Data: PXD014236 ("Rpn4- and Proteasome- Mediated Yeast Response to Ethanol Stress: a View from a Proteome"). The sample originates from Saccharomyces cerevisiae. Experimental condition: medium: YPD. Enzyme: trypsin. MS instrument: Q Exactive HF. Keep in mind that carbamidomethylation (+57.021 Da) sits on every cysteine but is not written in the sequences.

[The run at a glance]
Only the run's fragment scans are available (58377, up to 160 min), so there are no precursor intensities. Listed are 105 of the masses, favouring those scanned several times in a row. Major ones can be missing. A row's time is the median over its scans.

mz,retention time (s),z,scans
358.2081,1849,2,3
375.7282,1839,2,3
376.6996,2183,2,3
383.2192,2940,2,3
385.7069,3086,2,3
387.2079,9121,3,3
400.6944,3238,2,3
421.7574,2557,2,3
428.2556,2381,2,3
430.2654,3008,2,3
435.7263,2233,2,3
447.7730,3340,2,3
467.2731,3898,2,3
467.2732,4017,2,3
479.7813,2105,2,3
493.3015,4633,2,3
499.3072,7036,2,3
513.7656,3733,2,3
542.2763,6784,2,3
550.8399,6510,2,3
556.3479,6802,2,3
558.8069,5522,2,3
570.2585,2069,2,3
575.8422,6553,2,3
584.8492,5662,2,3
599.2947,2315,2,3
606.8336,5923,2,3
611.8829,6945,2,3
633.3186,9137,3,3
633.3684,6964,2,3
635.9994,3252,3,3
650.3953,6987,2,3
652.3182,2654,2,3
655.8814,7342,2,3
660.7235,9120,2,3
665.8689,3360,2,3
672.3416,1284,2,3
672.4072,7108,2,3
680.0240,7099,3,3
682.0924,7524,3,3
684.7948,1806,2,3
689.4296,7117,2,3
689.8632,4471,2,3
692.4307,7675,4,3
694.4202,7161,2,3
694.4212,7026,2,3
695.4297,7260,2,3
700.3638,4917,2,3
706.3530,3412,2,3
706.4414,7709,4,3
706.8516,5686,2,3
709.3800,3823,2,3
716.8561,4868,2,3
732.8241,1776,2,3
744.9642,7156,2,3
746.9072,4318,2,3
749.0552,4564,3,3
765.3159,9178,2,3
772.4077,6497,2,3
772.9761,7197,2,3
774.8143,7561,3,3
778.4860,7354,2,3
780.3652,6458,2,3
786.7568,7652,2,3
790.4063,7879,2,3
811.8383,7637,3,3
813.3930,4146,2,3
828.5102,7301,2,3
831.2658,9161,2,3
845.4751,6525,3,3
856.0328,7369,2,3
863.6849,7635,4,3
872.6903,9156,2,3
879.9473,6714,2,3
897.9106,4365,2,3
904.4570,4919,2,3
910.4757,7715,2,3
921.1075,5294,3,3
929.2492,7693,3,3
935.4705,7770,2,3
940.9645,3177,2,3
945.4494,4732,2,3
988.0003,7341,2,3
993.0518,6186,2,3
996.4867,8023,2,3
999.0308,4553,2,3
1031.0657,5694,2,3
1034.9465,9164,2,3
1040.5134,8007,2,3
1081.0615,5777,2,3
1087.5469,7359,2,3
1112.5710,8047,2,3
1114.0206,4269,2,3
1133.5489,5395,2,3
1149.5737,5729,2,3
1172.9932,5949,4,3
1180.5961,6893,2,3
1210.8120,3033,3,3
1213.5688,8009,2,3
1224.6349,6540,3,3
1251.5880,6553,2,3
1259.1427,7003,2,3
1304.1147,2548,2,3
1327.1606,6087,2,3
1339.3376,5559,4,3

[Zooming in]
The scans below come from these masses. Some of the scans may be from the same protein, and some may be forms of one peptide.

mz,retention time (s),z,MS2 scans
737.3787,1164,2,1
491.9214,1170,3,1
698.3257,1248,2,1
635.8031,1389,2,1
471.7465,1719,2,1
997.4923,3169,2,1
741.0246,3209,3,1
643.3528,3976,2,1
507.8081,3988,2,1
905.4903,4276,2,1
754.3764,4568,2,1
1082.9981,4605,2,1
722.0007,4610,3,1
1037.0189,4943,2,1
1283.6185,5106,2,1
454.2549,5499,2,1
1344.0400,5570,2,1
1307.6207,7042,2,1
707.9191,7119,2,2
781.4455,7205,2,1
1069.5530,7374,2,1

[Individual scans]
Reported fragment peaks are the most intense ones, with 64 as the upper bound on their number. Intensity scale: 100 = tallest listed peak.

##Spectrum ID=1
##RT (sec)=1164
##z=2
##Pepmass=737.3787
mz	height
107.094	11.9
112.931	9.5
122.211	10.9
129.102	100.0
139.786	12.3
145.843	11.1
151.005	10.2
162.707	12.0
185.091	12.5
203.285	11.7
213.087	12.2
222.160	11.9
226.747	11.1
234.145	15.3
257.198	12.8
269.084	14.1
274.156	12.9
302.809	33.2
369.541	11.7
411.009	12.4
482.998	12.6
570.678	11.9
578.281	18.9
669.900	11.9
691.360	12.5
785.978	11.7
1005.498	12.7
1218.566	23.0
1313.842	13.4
Best hit: KKPDQADLSQESK (strong, 90%)
Ion assignments:
ion	m/z
y(1)-18	129.102
y(2)	234.145
b(2)	257.198
y(5)	578.281
y(6)	691.360
y(9)	1005.498

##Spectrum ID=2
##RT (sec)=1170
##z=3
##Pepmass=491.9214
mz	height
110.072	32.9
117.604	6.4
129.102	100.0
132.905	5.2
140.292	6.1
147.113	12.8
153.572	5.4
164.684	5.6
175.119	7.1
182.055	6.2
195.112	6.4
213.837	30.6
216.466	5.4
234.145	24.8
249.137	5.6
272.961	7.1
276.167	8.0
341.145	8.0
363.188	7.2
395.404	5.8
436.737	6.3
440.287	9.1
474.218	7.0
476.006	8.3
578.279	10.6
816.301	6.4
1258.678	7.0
Best hit: KKPDQADLSQESK (strong, 90%)
Ion assignments:
ion	m/z
b(2)^2	129.102
y(1)	147.113
y(2)	234.145
int PDQ	341.145
y(3)	363.188
y(4)-17	474.218
y(5)	578.279

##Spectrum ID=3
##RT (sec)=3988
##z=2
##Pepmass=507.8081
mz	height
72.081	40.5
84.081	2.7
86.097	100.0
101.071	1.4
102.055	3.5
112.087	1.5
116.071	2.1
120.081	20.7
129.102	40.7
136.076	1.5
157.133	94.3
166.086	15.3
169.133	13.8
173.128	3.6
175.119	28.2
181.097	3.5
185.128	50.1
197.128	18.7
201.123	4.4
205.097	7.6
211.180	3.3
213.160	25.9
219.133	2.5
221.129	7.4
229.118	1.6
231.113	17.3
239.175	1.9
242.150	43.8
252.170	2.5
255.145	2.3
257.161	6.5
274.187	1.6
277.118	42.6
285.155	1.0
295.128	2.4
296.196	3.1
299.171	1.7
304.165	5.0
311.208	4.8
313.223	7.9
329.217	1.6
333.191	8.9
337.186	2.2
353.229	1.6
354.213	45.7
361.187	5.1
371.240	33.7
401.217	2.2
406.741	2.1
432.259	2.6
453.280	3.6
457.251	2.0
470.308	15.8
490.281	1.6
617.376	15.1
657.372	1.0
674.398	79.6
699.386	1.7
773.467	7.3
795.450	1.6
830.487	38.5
Best hit: ALGVGFVPVR (very strong, 99%)
Ion assignments:
ion	m/z
immonium V	72.081
immonium L/I	86.097
immonium R-17	112.087
immonium F	120.081
a(2)	157.133
int VP-28	169.133
y(1)	175.119
b(2)	185.128
int VP	197.128
int GF	205.097
b(3)	242.150
y(2)-17	257.161
y(2)	274.187
int VPV	296.196
int VGF	304.165
y(3)-18	353.229
y(3)-17	354.213
int GVGF	361.187
y(3)	371.240
int GFVP	401.217
y(4)-17	453.280
y(4)	470.308
y(5)	617.376
y(6)-17	657.372
y(6)	674.398
y(7)	773.467
y(8)	830.487

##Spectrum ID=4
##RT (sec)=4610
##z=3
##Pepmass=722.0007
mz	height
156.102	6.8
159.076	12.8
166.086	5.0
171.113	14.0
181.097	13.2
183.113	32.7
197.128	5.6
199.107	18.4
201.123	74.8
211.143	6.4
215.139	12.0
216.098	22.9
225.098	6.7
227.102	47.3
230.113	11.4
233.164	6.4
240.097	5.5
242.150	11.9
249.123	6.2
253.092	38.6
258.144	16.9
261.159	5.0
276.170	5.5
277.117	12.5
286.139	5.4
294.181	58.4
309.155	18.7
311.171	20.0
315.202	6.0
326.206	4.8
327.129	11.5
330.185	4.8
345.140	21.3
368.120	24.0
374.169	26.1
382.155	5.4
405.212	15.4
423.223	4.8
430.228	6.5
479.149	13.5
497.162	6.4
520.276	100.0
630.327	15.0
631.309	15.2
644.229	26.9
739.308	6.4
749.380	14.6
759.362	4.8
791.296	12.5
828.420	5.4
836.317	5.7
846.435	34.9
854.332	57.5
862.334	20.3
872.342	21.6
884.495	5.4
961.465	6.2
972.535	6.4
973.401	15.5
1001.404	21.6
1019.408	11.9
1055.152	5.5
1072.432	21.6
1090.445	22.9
Best hit: EVFEDHDFAIDPTQPEFK (very strong, 99%)
Ion assignments:
ion	m/z
int PT-28	171.113
int PT-18	181.097
int PT	199.107
a(2)	201.123
int DH-28	225.098
int PE	227.102
int TQ	230.113
int FE-28	249.123
int DH	253.092
y(2)-18	276.170
int FE	277.117
y(2)	294.181
int DHD	368.120
int PEF	374.169
y(3)-18	405.212
y(3)	423.223
int EDHD	497.162
y(4)	520.276
y(5)-18	630.327
y(5)-17	631.309
b(6)-18	739.308
y(6)	749.380
y(7)-18	828.420
y(7)	846.435
b(7)-18	854.332
b(7)	872.342
y(8)	961.465
b(8)-18	1001.404
b(8)	1019.408
b(9)-18	1072.432
b(9)	1090.445

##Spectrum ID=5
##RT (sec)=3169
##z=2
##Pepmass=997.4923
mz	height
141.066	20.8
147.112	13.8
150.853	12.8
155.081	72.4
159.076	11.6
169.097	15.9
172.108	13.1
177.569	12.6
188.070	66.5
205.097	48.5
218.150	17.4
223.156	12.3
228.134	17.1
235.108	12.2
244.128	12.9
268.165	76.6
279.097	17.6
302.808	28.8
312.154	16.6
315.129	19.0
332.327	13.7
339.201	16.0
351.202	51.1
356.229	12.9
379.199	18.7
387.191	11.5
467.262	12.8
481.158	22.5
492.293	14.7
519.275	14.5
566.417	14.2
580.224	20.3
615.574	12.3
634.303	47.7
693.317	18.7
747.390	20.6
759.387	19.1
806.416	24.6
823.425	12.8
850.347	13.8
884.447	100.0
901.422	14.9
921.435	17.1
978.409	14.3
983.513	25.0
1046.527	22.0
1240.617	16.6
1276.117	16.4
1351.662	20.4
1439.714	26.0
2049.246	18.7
Best hit: GTEPGLAQDAAVHIDETAAK (very strong, 99%)
Ion assignments:
ion	m/z
b(2)-18	141.066
y(1)	147.112
b(2)	159.076
y(2)	218.150
int TAA	244.128
int PGL	268.165
int AQD	315.129
int PGLA	339.201
int PGLAQ	467.262
y(5)	519.275
y(6)	634.303
y(7)	747.390
y(8)	884.447
y(9)	983.513
y(12)	1240.617
y(14)	1439.714

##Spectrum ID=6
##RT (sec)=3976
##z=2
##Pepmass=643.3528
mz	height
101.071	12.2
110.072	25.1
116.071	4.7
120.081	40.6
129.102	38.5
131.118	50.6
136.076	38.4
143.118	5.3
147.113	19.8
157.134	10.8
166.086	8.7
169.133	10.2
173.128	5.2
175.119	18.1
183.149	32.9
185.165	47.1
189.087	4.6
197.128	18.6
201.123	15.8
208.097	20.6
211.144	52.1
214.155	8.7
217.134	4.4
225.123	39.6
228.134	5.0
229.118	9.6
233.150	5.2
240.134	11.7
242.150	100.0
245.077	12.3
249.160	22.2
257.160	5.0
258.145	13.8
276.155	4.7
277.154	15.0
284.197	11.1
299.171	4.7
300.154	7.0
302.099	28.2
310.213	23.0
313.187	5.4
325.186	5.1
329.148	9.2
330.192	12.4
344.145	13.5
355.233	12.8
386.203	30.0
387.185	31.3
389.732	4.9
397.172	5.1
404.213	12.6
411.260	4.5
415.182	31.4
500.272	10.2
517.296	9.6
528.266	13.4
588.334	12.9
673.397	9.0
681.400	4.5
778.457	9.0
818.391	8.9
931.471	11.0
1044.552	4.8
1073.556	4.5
Best hit: LQILDDAIQEK (very strong, 99%)
Ion assignments:
ion	m/z
immonium Q	101.071
y(1)-18	129.102
y(1)	147.113
a(2)	214.155
b(2)-17	225.123
b(2)	242.150
y(2)-18	258.145
y(2)	276.155
int DAI	300.154
int DDA	302.099
int AIQ	313.187
int LDD	344.145
b(3)	355.233
y(3)-18	386.203
y(3)-17	387.185
y(3)	404.213
int LDDA	415.182
y(4)-17	500.272
y(4)	517.296
y(5)	588.334
y(7)	818.391
y(8)	931.471
y(9)	1044.552

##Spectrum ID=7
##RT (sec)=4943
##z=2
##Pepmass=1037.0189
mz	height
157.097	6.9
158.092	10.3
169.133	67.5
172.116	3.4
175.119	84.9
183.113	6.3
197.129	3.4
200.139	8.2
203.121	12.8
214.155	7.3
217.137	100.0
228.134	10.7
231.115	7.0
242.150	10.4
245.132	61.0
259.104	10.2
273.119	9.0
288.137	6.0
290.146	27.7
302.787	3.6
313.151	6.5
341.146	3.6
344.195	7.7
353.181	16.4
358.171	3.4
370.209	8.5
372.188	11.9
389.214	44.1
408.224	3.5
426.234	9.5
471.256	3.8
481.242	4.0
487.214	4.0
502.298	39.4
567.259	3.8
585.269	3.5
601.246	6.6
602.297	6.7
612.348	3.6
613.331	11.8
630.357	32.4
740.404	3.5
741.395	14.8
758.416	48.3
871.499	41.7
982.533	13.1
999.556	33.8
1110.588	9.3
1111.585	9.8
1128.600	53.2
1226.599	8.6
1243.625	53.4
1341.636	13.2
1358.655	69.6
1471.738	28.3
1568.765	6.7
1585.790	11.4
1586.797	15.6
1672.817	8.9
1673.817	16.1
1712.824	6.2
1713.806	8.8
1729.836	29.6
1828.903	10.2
Best hit: IMVGSNLDDEQLQQIVDR (very strong, 99%)
Ion assignments:
ion	m/z
int VG	157.097
y(1)-17	158.092
y(1)	175.119
int NL-28	200.139
int MV-28	203.121
int QL-28	214.155
a(2)	217.137
int NL	228.134
int MV	231.115
int QL	242.150
b(2)	245.132
int GSN	259.104
y(2)-17	273.119
int MVG	288.137
y(2)	290.146
int VGSN	358.171
int QLQ	370.209
y(3)-17	372.188
y(3)	389.214
y(4)	502.298
b(6)-17	585.269
b(6)	602.297
y(5)-18	612.348
y(5)-17	613.331
y(5)	630.357
y(6)-18	740.404
y(6)-17	741.395
y(6)	758.416
y(7)	871.499
y(8)-17	982.533
y(8)	999.556
y(9)-18	1110.588
y(9)-18 iso1	1111.585
y(9)	1128.600
y(10)-17	1226.599
y(10)	1243.625
y(11)-17	1341.636
y(11)	1358.655
y(12)	1471.738
y(13)-17	1568.765
y(13)	1585.790
y(13) iso1	1586.797
y(14)	1672.817
y(14) iso1	1673.817
y(15)	1729.836
y(16)	1828.903

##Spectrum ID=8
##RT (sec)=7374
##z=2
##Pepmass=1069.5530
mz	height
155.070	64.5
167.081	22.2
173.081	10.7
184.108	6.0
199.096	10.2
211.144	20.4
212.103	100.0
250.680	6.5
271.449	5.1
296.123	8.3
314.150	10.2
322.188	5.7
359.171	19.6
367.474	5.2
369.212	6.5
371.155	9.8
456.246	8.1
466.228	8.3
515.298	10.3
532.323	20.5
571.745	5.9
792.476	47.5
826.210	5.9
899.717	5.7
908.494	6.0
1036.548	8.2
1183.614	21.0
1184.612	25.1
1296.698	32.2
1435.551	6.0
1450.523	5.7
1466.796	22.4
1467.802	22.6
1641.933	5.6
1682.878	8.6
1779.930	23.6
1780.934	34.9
Best hit: PNFPSEGILFEDFLPIFR (very strong, 99%)
Ion assignments:
ion	m/z
a(2)	184.108
int LP	211.144
b(2)	212.103
y(2)	322.188
b(3)	359.171
int PSEG	371.155
y(4)-17	515.298
y(4)	532.323
y(6)	792.476
y(8)	1036.548
y(9)	1183.614
y(9) iso1	1184.612
y(10)	1296.698
y(12)	1466.796
y(12) iso1	1467.802
y(14)	1682.878
y(15)	1779.930
y(15) iso1	1780.934

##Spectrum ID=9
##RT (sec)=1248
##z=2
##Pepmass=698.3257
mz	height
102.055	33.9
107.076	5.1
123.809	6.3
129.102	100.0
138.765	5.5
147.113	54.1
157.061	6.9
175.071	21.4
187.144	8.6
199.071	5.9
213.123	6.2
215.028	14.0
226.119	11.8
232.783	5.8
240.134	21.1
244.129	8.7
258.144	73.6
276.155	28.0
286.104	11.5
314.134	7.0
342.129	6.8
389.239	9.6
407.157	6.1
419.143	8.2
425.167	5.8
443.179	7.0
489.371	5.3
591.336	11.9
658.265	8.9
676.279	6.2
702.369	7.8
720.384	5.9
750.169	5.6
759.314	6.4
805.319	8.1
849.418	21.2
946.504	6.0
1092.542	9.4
Best hit: SSEDKEETTIEK (very strong, 99%)
Ion assignments:
ion	m/z
immonium E	102.055
y(1)-18	129.102
y(1)	147.113
b(2)-18	157.061
b(2)	175.071
int DK	244.129
y(2)-18	258.144
y(2)	276.155
b(3)-18	286.104
y(3)	389.239
b(4)	419.143
y(5)	591.336
b(6)-18	658.265
b(6)	676.279
y(6)-18	702.369
y(6)	720.384
b(7)	805.319
y(7)	849.418
y(9)	1092.542

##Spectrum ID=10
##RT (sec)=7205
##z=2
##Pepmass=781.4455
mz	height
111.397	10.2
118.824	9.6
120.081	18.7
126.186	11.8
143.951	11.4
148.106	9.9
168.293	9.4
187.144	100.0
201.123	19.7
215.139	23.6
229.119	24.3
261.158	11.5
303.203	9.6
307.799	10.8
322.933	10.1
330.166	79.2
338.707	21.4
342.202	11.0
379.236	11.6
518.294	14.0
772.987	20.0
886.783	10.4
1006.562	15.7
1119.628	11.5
Best hit: TLDLLDLFISQGVK (strong, 90%)
Ion assignments:
ion	m/z
immonium F	120.081
a(2)	187.144
int IS	201.123
b(2)	215.139
int LD	229.119
int LF	261.158
y(3)	303.203
b(3)	330.166
int LDL	342.202
y(5)	518.294
y(9)	1006.562

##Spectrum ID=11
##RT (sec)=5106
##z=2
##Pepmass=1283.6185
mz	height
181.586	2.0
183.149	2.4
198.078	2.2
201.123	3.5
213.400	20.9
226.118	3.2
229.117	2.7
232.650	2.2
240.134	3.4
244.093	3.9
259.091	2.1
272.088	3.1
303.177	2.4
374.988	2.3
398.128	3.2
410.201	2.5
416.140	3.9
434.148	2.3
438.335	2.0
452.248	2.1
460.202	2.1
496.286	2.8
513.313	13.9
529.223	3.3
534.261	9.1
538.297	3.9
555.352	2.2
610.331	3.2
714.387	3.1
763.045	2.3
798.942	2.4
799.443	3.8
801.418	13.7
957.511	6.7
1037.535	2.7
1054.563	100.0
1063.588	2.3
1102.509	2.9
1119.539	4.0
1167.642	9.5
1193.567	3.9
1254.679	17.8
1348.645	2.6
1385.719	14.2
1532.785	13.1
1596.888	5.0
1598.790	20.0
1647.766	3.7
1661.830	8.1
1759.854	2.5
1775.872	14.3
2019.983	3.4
Best hit: DSSGSIDKNEFMSIPGVSSNPLAGR isolated at M+1 (very strong, 99%)
Ion assignments:
ion	m/z
int SI	201.123
int ID	229.117
int NE	244.093
b(3)-18	272.088
y(3)	303.177
b(5)-18	416.140
b(5)	434.148
y(5)-17	496.286
y(5)	513.313
b(6)-18	529.223
y(6)-17	610.331
y(7)	714.387
y(8)	801.418
y(10)	957.511
y(11)-17	1037.535
y(11)	1054.563
y(12)	1167.642
y(13)	1254.679
y(14)	1385.719
y(15)	1532.785
y(16)	1661.830
y(17)	1775.872

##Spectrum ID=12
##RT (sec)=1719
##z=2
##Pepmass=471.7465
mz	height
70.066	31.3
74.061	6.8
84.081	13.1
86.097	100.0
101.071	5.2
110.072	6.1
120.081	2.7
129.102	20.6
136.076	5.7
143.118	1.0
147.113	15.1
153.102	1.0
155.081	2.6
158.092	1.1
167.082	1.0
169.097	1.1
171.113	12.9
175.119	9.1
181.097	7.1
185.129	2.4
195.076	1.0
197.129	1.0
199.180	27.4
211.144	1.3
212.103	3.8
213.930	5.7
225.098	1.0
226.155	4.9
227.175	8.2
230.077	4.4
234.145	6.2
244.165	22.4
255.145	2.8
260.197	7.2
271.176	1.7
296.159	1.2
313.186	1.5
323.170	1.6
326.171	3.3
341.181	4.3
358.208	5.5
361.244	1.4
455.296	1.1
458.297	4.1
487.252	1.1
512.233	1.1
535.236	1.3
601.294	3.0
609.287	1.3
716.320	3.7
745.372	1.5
Best hit: LLDNENPK (very strong, 99%)
Ion assignments:
ion	m/z
immonium P	70.066
immonium K-17	84.081
immonium L/I	86.097
y(1)-18	129.102
y(1)	147.113
a(2)	199.180
int NP	212.103
y(2)-18	226.155
b(2)	227.175
int DN	230.077
y(2)	244.165
y(3)-17	341.181
y(3)	358.208
y(4)	487.252
y(5)	601.294
y(6)	716.320

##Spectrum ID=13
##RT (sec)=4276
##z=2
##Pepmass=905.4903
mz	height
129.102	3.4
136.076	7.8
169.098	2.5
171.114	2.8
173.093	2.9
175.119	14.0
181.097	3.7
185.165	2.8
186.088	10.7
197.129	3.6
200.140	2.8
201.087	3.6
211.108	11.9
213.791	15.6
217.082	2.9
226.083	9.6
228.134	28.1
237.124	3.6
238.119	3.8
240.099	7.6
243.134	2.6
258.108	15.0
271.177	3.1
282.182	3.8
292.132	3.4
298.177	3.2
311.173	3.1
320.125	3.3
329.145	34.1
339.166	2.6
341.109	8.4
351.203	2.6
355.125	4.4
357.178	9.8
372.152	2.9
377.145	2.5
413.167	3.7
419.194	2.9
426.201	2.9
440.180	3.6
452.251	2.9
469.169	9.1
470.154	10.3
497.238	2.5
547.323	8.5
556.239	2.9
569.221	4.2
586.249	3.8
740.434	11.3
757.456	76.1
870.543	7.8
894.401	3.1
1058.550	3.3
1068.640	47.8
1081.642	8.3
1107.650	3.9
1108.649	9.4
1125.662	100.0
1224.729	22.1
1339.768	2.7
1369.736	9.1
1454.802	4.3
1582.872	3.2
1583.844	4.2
Best hit: VQENDVGPTIPISATIR (very strong, 99%)
Ion assignments:
ion	m/z
int AT	173.093
y(1)	175.119
a(2)	200.140
b(2)-17	211.108
b(2)	228.134
int QE-18	240.099
int QE	258.108
y(2)-17	271.177
int PIS	298.177
int NDV	329.145
b(3)-18	339.166
b(3)	357.178
int QEN	372.152
y(5)	547.323
b(5)-17	569.221
b(5)	586.249
y(7)-17	740.434
y(7)	757.456
y(8)	870.543
y(10)	1068.640
y(11)-18	1107.650
y(11)-17	1108.649
y(11)	1125.662
y(12)	1224.729
y(13)	1339.768

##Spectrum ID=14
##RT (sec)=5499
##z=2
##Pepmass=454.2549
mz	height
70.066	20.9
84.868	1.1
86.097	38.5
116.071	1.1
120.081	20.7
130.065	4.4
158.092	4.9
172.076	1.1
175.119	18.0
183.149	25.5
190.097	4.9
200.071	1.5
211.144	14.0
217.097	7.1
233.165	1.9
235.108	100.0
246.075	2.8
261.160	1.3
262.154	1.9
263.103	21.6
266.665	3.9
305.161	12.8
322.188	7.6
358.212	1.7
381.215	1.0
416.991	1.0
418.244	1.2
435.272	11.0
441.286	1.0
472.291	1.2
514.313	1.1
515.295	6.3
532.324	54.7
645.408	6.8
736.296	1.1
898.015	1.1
Best hit: DFLPIFR (very strong, 99%)
Ion assignments:
ion	m/z
immonium P	70.066
immonium L/I	86.097
immonium F	120.081
y(1)-17	158.092
y(1)	175.119
int LP-28	183.149
int LP	211.144
int FL-28	233.165
a(2)	235.108
int FL	261.160
b(2)	263.103
y(4)^2	266.665
y(2)-17	305.161
y(2)	322.188
int FLP	358.212
y(3)-17	418.244
y(3)	435.272
y(4)-18	514.313
y(4)-17	515.295
y(4)	532.324
y(5)	645.408

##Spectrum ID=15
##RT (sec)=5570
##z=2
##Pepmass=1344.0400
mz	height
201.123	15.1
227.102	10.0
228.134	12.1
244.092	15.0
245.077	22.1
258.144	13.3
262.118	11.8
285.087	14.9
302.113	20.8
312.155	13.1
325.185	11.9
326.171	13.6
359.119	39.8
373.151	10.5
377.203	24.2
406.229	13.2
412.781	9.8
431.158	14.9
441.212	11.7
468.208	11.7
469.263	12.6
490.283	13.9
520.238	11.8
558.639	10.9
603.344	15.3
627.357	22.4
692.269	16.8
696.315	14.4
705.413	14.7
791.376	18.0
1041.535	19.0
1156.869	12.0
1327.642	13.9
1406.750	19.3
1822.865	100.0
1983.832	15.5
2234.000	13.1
Best hit: WDENFLDVGDDDENDDEGDLTEK isolated at M+2 (strong, 90%)
Ion assignments:
ion	m/z
y(2)-18	258.144
b(2)	302.113
y(3)	377.203
b(3)	431.158
y(4)	490.283
b(5)	692.269
y(7)	791.376

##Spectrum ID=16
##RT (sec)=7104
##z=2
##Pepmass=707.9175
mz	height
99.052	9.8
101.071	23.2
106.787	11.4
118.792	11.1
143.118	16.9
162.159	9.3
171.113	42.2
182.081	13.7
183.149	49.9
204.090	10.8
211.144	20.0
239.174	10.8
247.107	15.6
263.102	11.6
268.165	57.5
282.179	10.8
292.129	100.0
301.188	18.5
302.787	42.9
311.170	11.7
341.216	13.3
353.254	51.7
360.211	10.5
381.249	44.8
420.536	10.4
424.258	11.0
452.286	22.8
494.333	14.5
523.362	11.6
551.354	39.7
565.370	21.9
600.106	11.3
Best hit: VALPIGIIASGIQY (moderate, 75%)
Ion assignments:
ion	m/z
immonium Q	101.071
a(2)	143.118
b(2)	171.113
y(1)	182.081
int PIG	268.165
int ALP	282.179
y(2)-18	292.129
a(4)	353.254
b(4)	381.249
b(5)	494.333
a(6)	523.362
b(6)	551.354
int PIGIIA	565.370

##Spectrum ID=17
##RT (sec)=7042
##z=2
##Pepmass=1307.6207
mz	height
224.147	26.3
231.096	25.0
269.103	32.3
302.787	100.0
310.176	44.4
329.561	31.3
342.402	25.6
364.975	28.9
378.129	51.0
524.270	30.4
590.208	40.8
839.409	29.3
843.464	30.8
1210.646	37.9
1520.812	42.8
Best hit: ETFDDLEEDPLTGSILDTVDVYK (weak, 60%)
Ion assignments:
ion	m/z
b(2)	231.096
y(2)	310.176
int FDD	378.129
y(4)	524.270
b(5)-18	590.208
y(7)	839.409
y(14)	1520.812

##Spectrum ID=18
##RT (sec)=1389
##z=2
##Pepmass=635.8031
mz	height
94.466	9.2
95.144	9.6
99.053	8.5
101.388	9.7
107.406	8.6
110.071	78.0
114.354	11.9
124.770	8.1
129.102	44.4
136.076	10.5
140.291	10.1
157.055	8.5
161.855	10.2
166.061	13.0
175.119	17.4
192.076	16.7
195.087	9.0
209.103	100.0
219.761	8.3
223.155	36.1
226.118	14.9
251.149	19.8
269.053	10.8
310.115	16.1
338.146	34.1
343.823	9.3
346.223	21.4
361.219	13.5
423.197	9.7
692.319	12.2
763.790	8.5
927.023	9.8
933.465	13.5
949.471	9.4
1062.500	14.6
Best hit: AHELQSEDVSR (very strong, 99%)
Ion assignments:
ion	m/z
immonium H	110.071
y(1)	175.119
b(2)	209.103
b(3)	338.146
y(3)	361.219
y(6)	692.319
y(8)	933.465
y(9)	1062.500

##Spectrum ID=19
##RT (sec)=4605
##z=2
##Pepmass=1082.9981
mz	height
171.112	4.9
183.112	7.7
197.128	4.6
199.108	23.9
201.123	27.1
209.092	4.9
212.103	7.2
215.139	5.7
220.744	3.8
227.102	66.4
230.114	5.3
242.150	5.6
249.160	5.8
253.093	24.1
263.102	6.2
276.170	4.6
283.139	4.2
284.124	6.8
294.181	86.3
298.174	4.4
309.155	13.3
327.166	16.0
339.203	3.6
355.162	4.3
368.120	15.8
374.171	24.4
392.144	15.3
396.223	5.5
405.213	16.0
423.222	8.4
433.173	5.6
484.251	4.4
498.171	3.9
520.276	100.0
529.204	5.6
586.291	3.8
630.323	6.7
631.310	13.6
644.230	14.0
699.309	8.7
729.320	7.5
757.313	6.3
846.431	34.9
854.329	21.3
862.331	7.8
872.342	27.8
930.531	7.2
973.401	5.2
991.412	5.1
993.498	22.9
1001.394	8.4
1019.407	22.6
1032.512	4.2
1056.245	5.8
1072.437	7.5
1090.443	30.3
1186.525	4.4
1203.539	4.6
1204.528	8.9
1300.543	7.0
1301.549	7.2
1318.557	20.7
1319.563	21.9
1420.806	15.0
Best hit: EVFEDHDFAIDPTQPEFK isolated at M+1 (very strong, 99%)
Ion assignments:
ion	m/z
int PT-28	171.112
int PT	199.108
a(2)	201.123
int PE-18	209.092
int TQ-18	212.103
int PE	227.102
int TQ	230.114
int DH	253.093
int DF	263.102
y(2)-18	276.170
y(2)	294.181
int PTQ-18	309.155
int PTQ	327.166
int QPE	355.162
int DHD	368.120
int PEF	374.171
int FED	392.144
y(3)-18	405.213
y(3)	423.222
y(4)	520.276
int FEDH	529.204
y(5)-18	630.323
y(5)-17	631.310
b(12)-18^2	699.309
a(6)	729.320
b(6)	757.313
y(7)	846.431
b(7)-18	854.329
b(7)	872.342
a(8)	991.412
b(8)-18	1001.394
b(8)	1019.407
b(9)-18	1072.437
b(9)	1090.443
b(10)	1203.539
b(11)-18	1300.543
b(11)-18 iso1	1301.549
b(11)	1318.557
b(11) iso1	1319.563

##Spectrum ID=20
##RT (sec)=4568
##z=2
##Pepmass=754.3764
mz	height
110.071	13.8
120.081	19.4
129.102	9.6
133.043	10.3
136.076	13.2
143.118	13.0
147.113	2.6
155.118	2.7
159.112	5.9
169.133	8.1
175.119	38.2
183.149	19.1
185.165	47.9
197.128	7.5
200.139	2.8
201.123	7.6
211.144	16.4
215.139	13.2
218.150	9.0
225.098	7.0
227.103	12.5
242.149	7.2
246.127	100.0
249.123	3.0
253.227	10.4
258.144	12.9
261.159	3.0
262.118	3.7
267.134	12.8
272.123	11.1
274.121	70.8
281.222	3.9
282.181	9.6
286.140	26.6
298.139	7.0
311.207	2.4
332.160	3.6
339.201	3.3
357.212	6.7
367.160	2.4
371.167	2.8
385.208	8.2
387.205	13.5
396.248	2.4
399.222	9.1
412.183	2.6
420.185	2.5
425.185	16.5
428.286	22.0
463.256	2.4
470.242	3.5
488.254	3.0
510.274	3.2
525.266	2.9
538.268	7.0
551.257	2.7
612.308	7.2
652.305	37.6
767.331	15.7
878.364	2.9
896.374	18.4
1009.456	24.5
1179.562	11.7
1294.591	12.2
Best hit: IVDGLLEDTNFDR isolated at M+1 (very strong, 99%)
Ion assignments:
ion	m/z
immonium F	120.081
y(1)	175.119
a(2)	185.165
int VDG	272.123
int DGL	286.140
a(4)	357.212
b(4)	385.208
int DGLL	399.222
y(3)-17	420.185
y(4)	551.257
y(5)	652.305
y(6)	767.331
y(7)-18	878.364
y(7)	896.374
y(8)	1009.456
y(10)	1179.562
y(11)	1294.591

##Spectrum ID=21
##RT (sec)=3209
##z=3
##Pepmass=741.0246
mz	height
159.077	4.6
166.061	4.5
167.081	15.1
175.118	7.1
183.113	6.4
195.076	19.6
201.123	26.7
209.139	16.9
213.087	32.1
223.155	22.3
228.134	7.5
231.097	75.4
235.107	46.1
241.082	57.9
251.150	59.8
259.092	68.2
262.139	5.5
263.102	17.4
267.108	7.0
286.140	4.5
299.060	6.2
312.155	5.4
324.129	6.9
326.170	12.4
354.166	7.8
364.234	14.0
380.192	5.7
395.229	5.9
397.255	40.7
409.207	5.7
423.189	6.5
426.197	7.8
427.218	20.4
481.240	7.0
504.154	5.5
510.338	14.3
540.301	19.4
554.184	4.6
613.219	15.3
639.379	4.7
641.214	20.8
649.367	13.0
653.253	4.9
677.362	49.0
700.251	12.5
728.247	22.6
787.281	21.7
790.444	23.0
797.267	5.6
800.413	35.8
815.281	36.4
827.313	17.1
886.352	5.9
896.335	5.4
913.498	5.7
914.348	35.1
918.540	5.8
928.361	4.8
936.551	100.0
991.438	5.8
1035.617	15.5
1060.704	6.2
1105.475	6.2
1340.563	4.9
Best hit: EEISSSDDDAHVPVTEIHLK (strong, 90%)
Ion assignments:
ion	m/z
a(2)	231.097
b(2)-18	241.082
b(2)	259.092
int DAH	324.129
b(3)-18	354.166
int IHL	364.234
int EIH	380.192
y(3)	397.255
int PVTE	427.218
int TEIH	481.240
y(4)	510.338
int PVTEI	540.301
y(5)	639.379
int PVTEIH	677.362
y(8)-18	918.540
y(8)	936.551
y(9)	1035.617

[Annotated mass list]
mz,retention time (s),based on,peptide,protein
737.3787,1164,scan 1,KKPDQADLSQESK,RCK2
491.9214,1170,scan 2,KKPDQADLSQESK,RCK2
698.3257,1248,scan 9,SSEDKEETTIEK,ESF1
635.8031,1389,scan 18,AHELQSEDVSR,MLP2
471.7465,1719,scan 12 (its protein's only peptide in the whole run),LLDNENPK,SKI8 (rests on one peptide)
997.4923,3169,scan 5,GTEPGLAQDAAVHIDETAAK,GBP2
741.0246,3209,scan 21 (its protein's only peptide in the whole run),EEISSSDDDAHVPVTEIHLK,DGK1 (rests on one peptide)
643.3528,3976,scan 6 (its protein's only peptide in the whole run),LQILDDAIQEK,NKP2 (rests on one peptide)
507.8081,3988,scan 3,ALGVGFVPVR,APT1
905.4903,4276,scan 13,VQENDVGPTIPISATIR,RCK2
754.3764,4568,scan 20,IVDGLLEDTNFDR isolated at M+1,CNB1
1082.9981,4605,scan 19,EVFEDHDFAIDPTQPEFK isolated at M+1,ESF1
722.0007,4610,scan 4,EVFEDHDFAIDPTQPEFK,ESF1
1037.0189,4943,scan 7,IMVGSNLDDEQLQQIVDR,CNB1
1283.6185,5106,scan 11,DSSGSIDKNEFMSIPGVSSNPLAGR isolated at M+1,CNB1
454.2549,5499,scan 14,DFLPIFR,APT1
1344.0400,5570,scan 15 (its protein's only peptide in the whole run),WDENFLDVGDDDENDDEGDLTEK isolated at M+2,NMD5 (rests on one peptide)
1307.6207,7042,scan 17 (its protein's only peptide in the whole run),ETFDDLEEDPLTGSILDTVDVYK (uncertain),"NMD5, if the peptide is right (rests on one peptide)"
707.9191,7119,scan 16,VALPIGIIASGIQY (uncertain),"PHB1, if the peptide is right"
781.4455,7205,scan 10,TLDLLDLFISQGVK,LSB5
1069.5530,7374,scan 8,PNFPSEGILFEDFLPIFR,APT1

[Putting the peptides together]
- Scans 1, 2 and 13: 2 peptides of Serine/threonine-protein kinase RCK2 (RCK2, P38623). These scans cover residues 11-23 and 593-609 of its 610 residues.
- Scans 3, 8 and 14: 3 peptides of Adenine phosphoribosyltransferase 1 (APT1, P49435). These scans cover residues 18-35 and 80-89 of its 187 residues.
- Scans 4, 9 and 19: 2 peptides of Pre-rRNA-processing protein ESF1 (ESF1, Q06344). These scans cover residues 424-435 and 552-569 of its 628 residues.
- Scans 7, 11 and 20: 3 peptides of Calcineurin subunit B (CNB1, P25296). These scans cover residues 8-20, 36-60 and 121-138 of its 175 residues.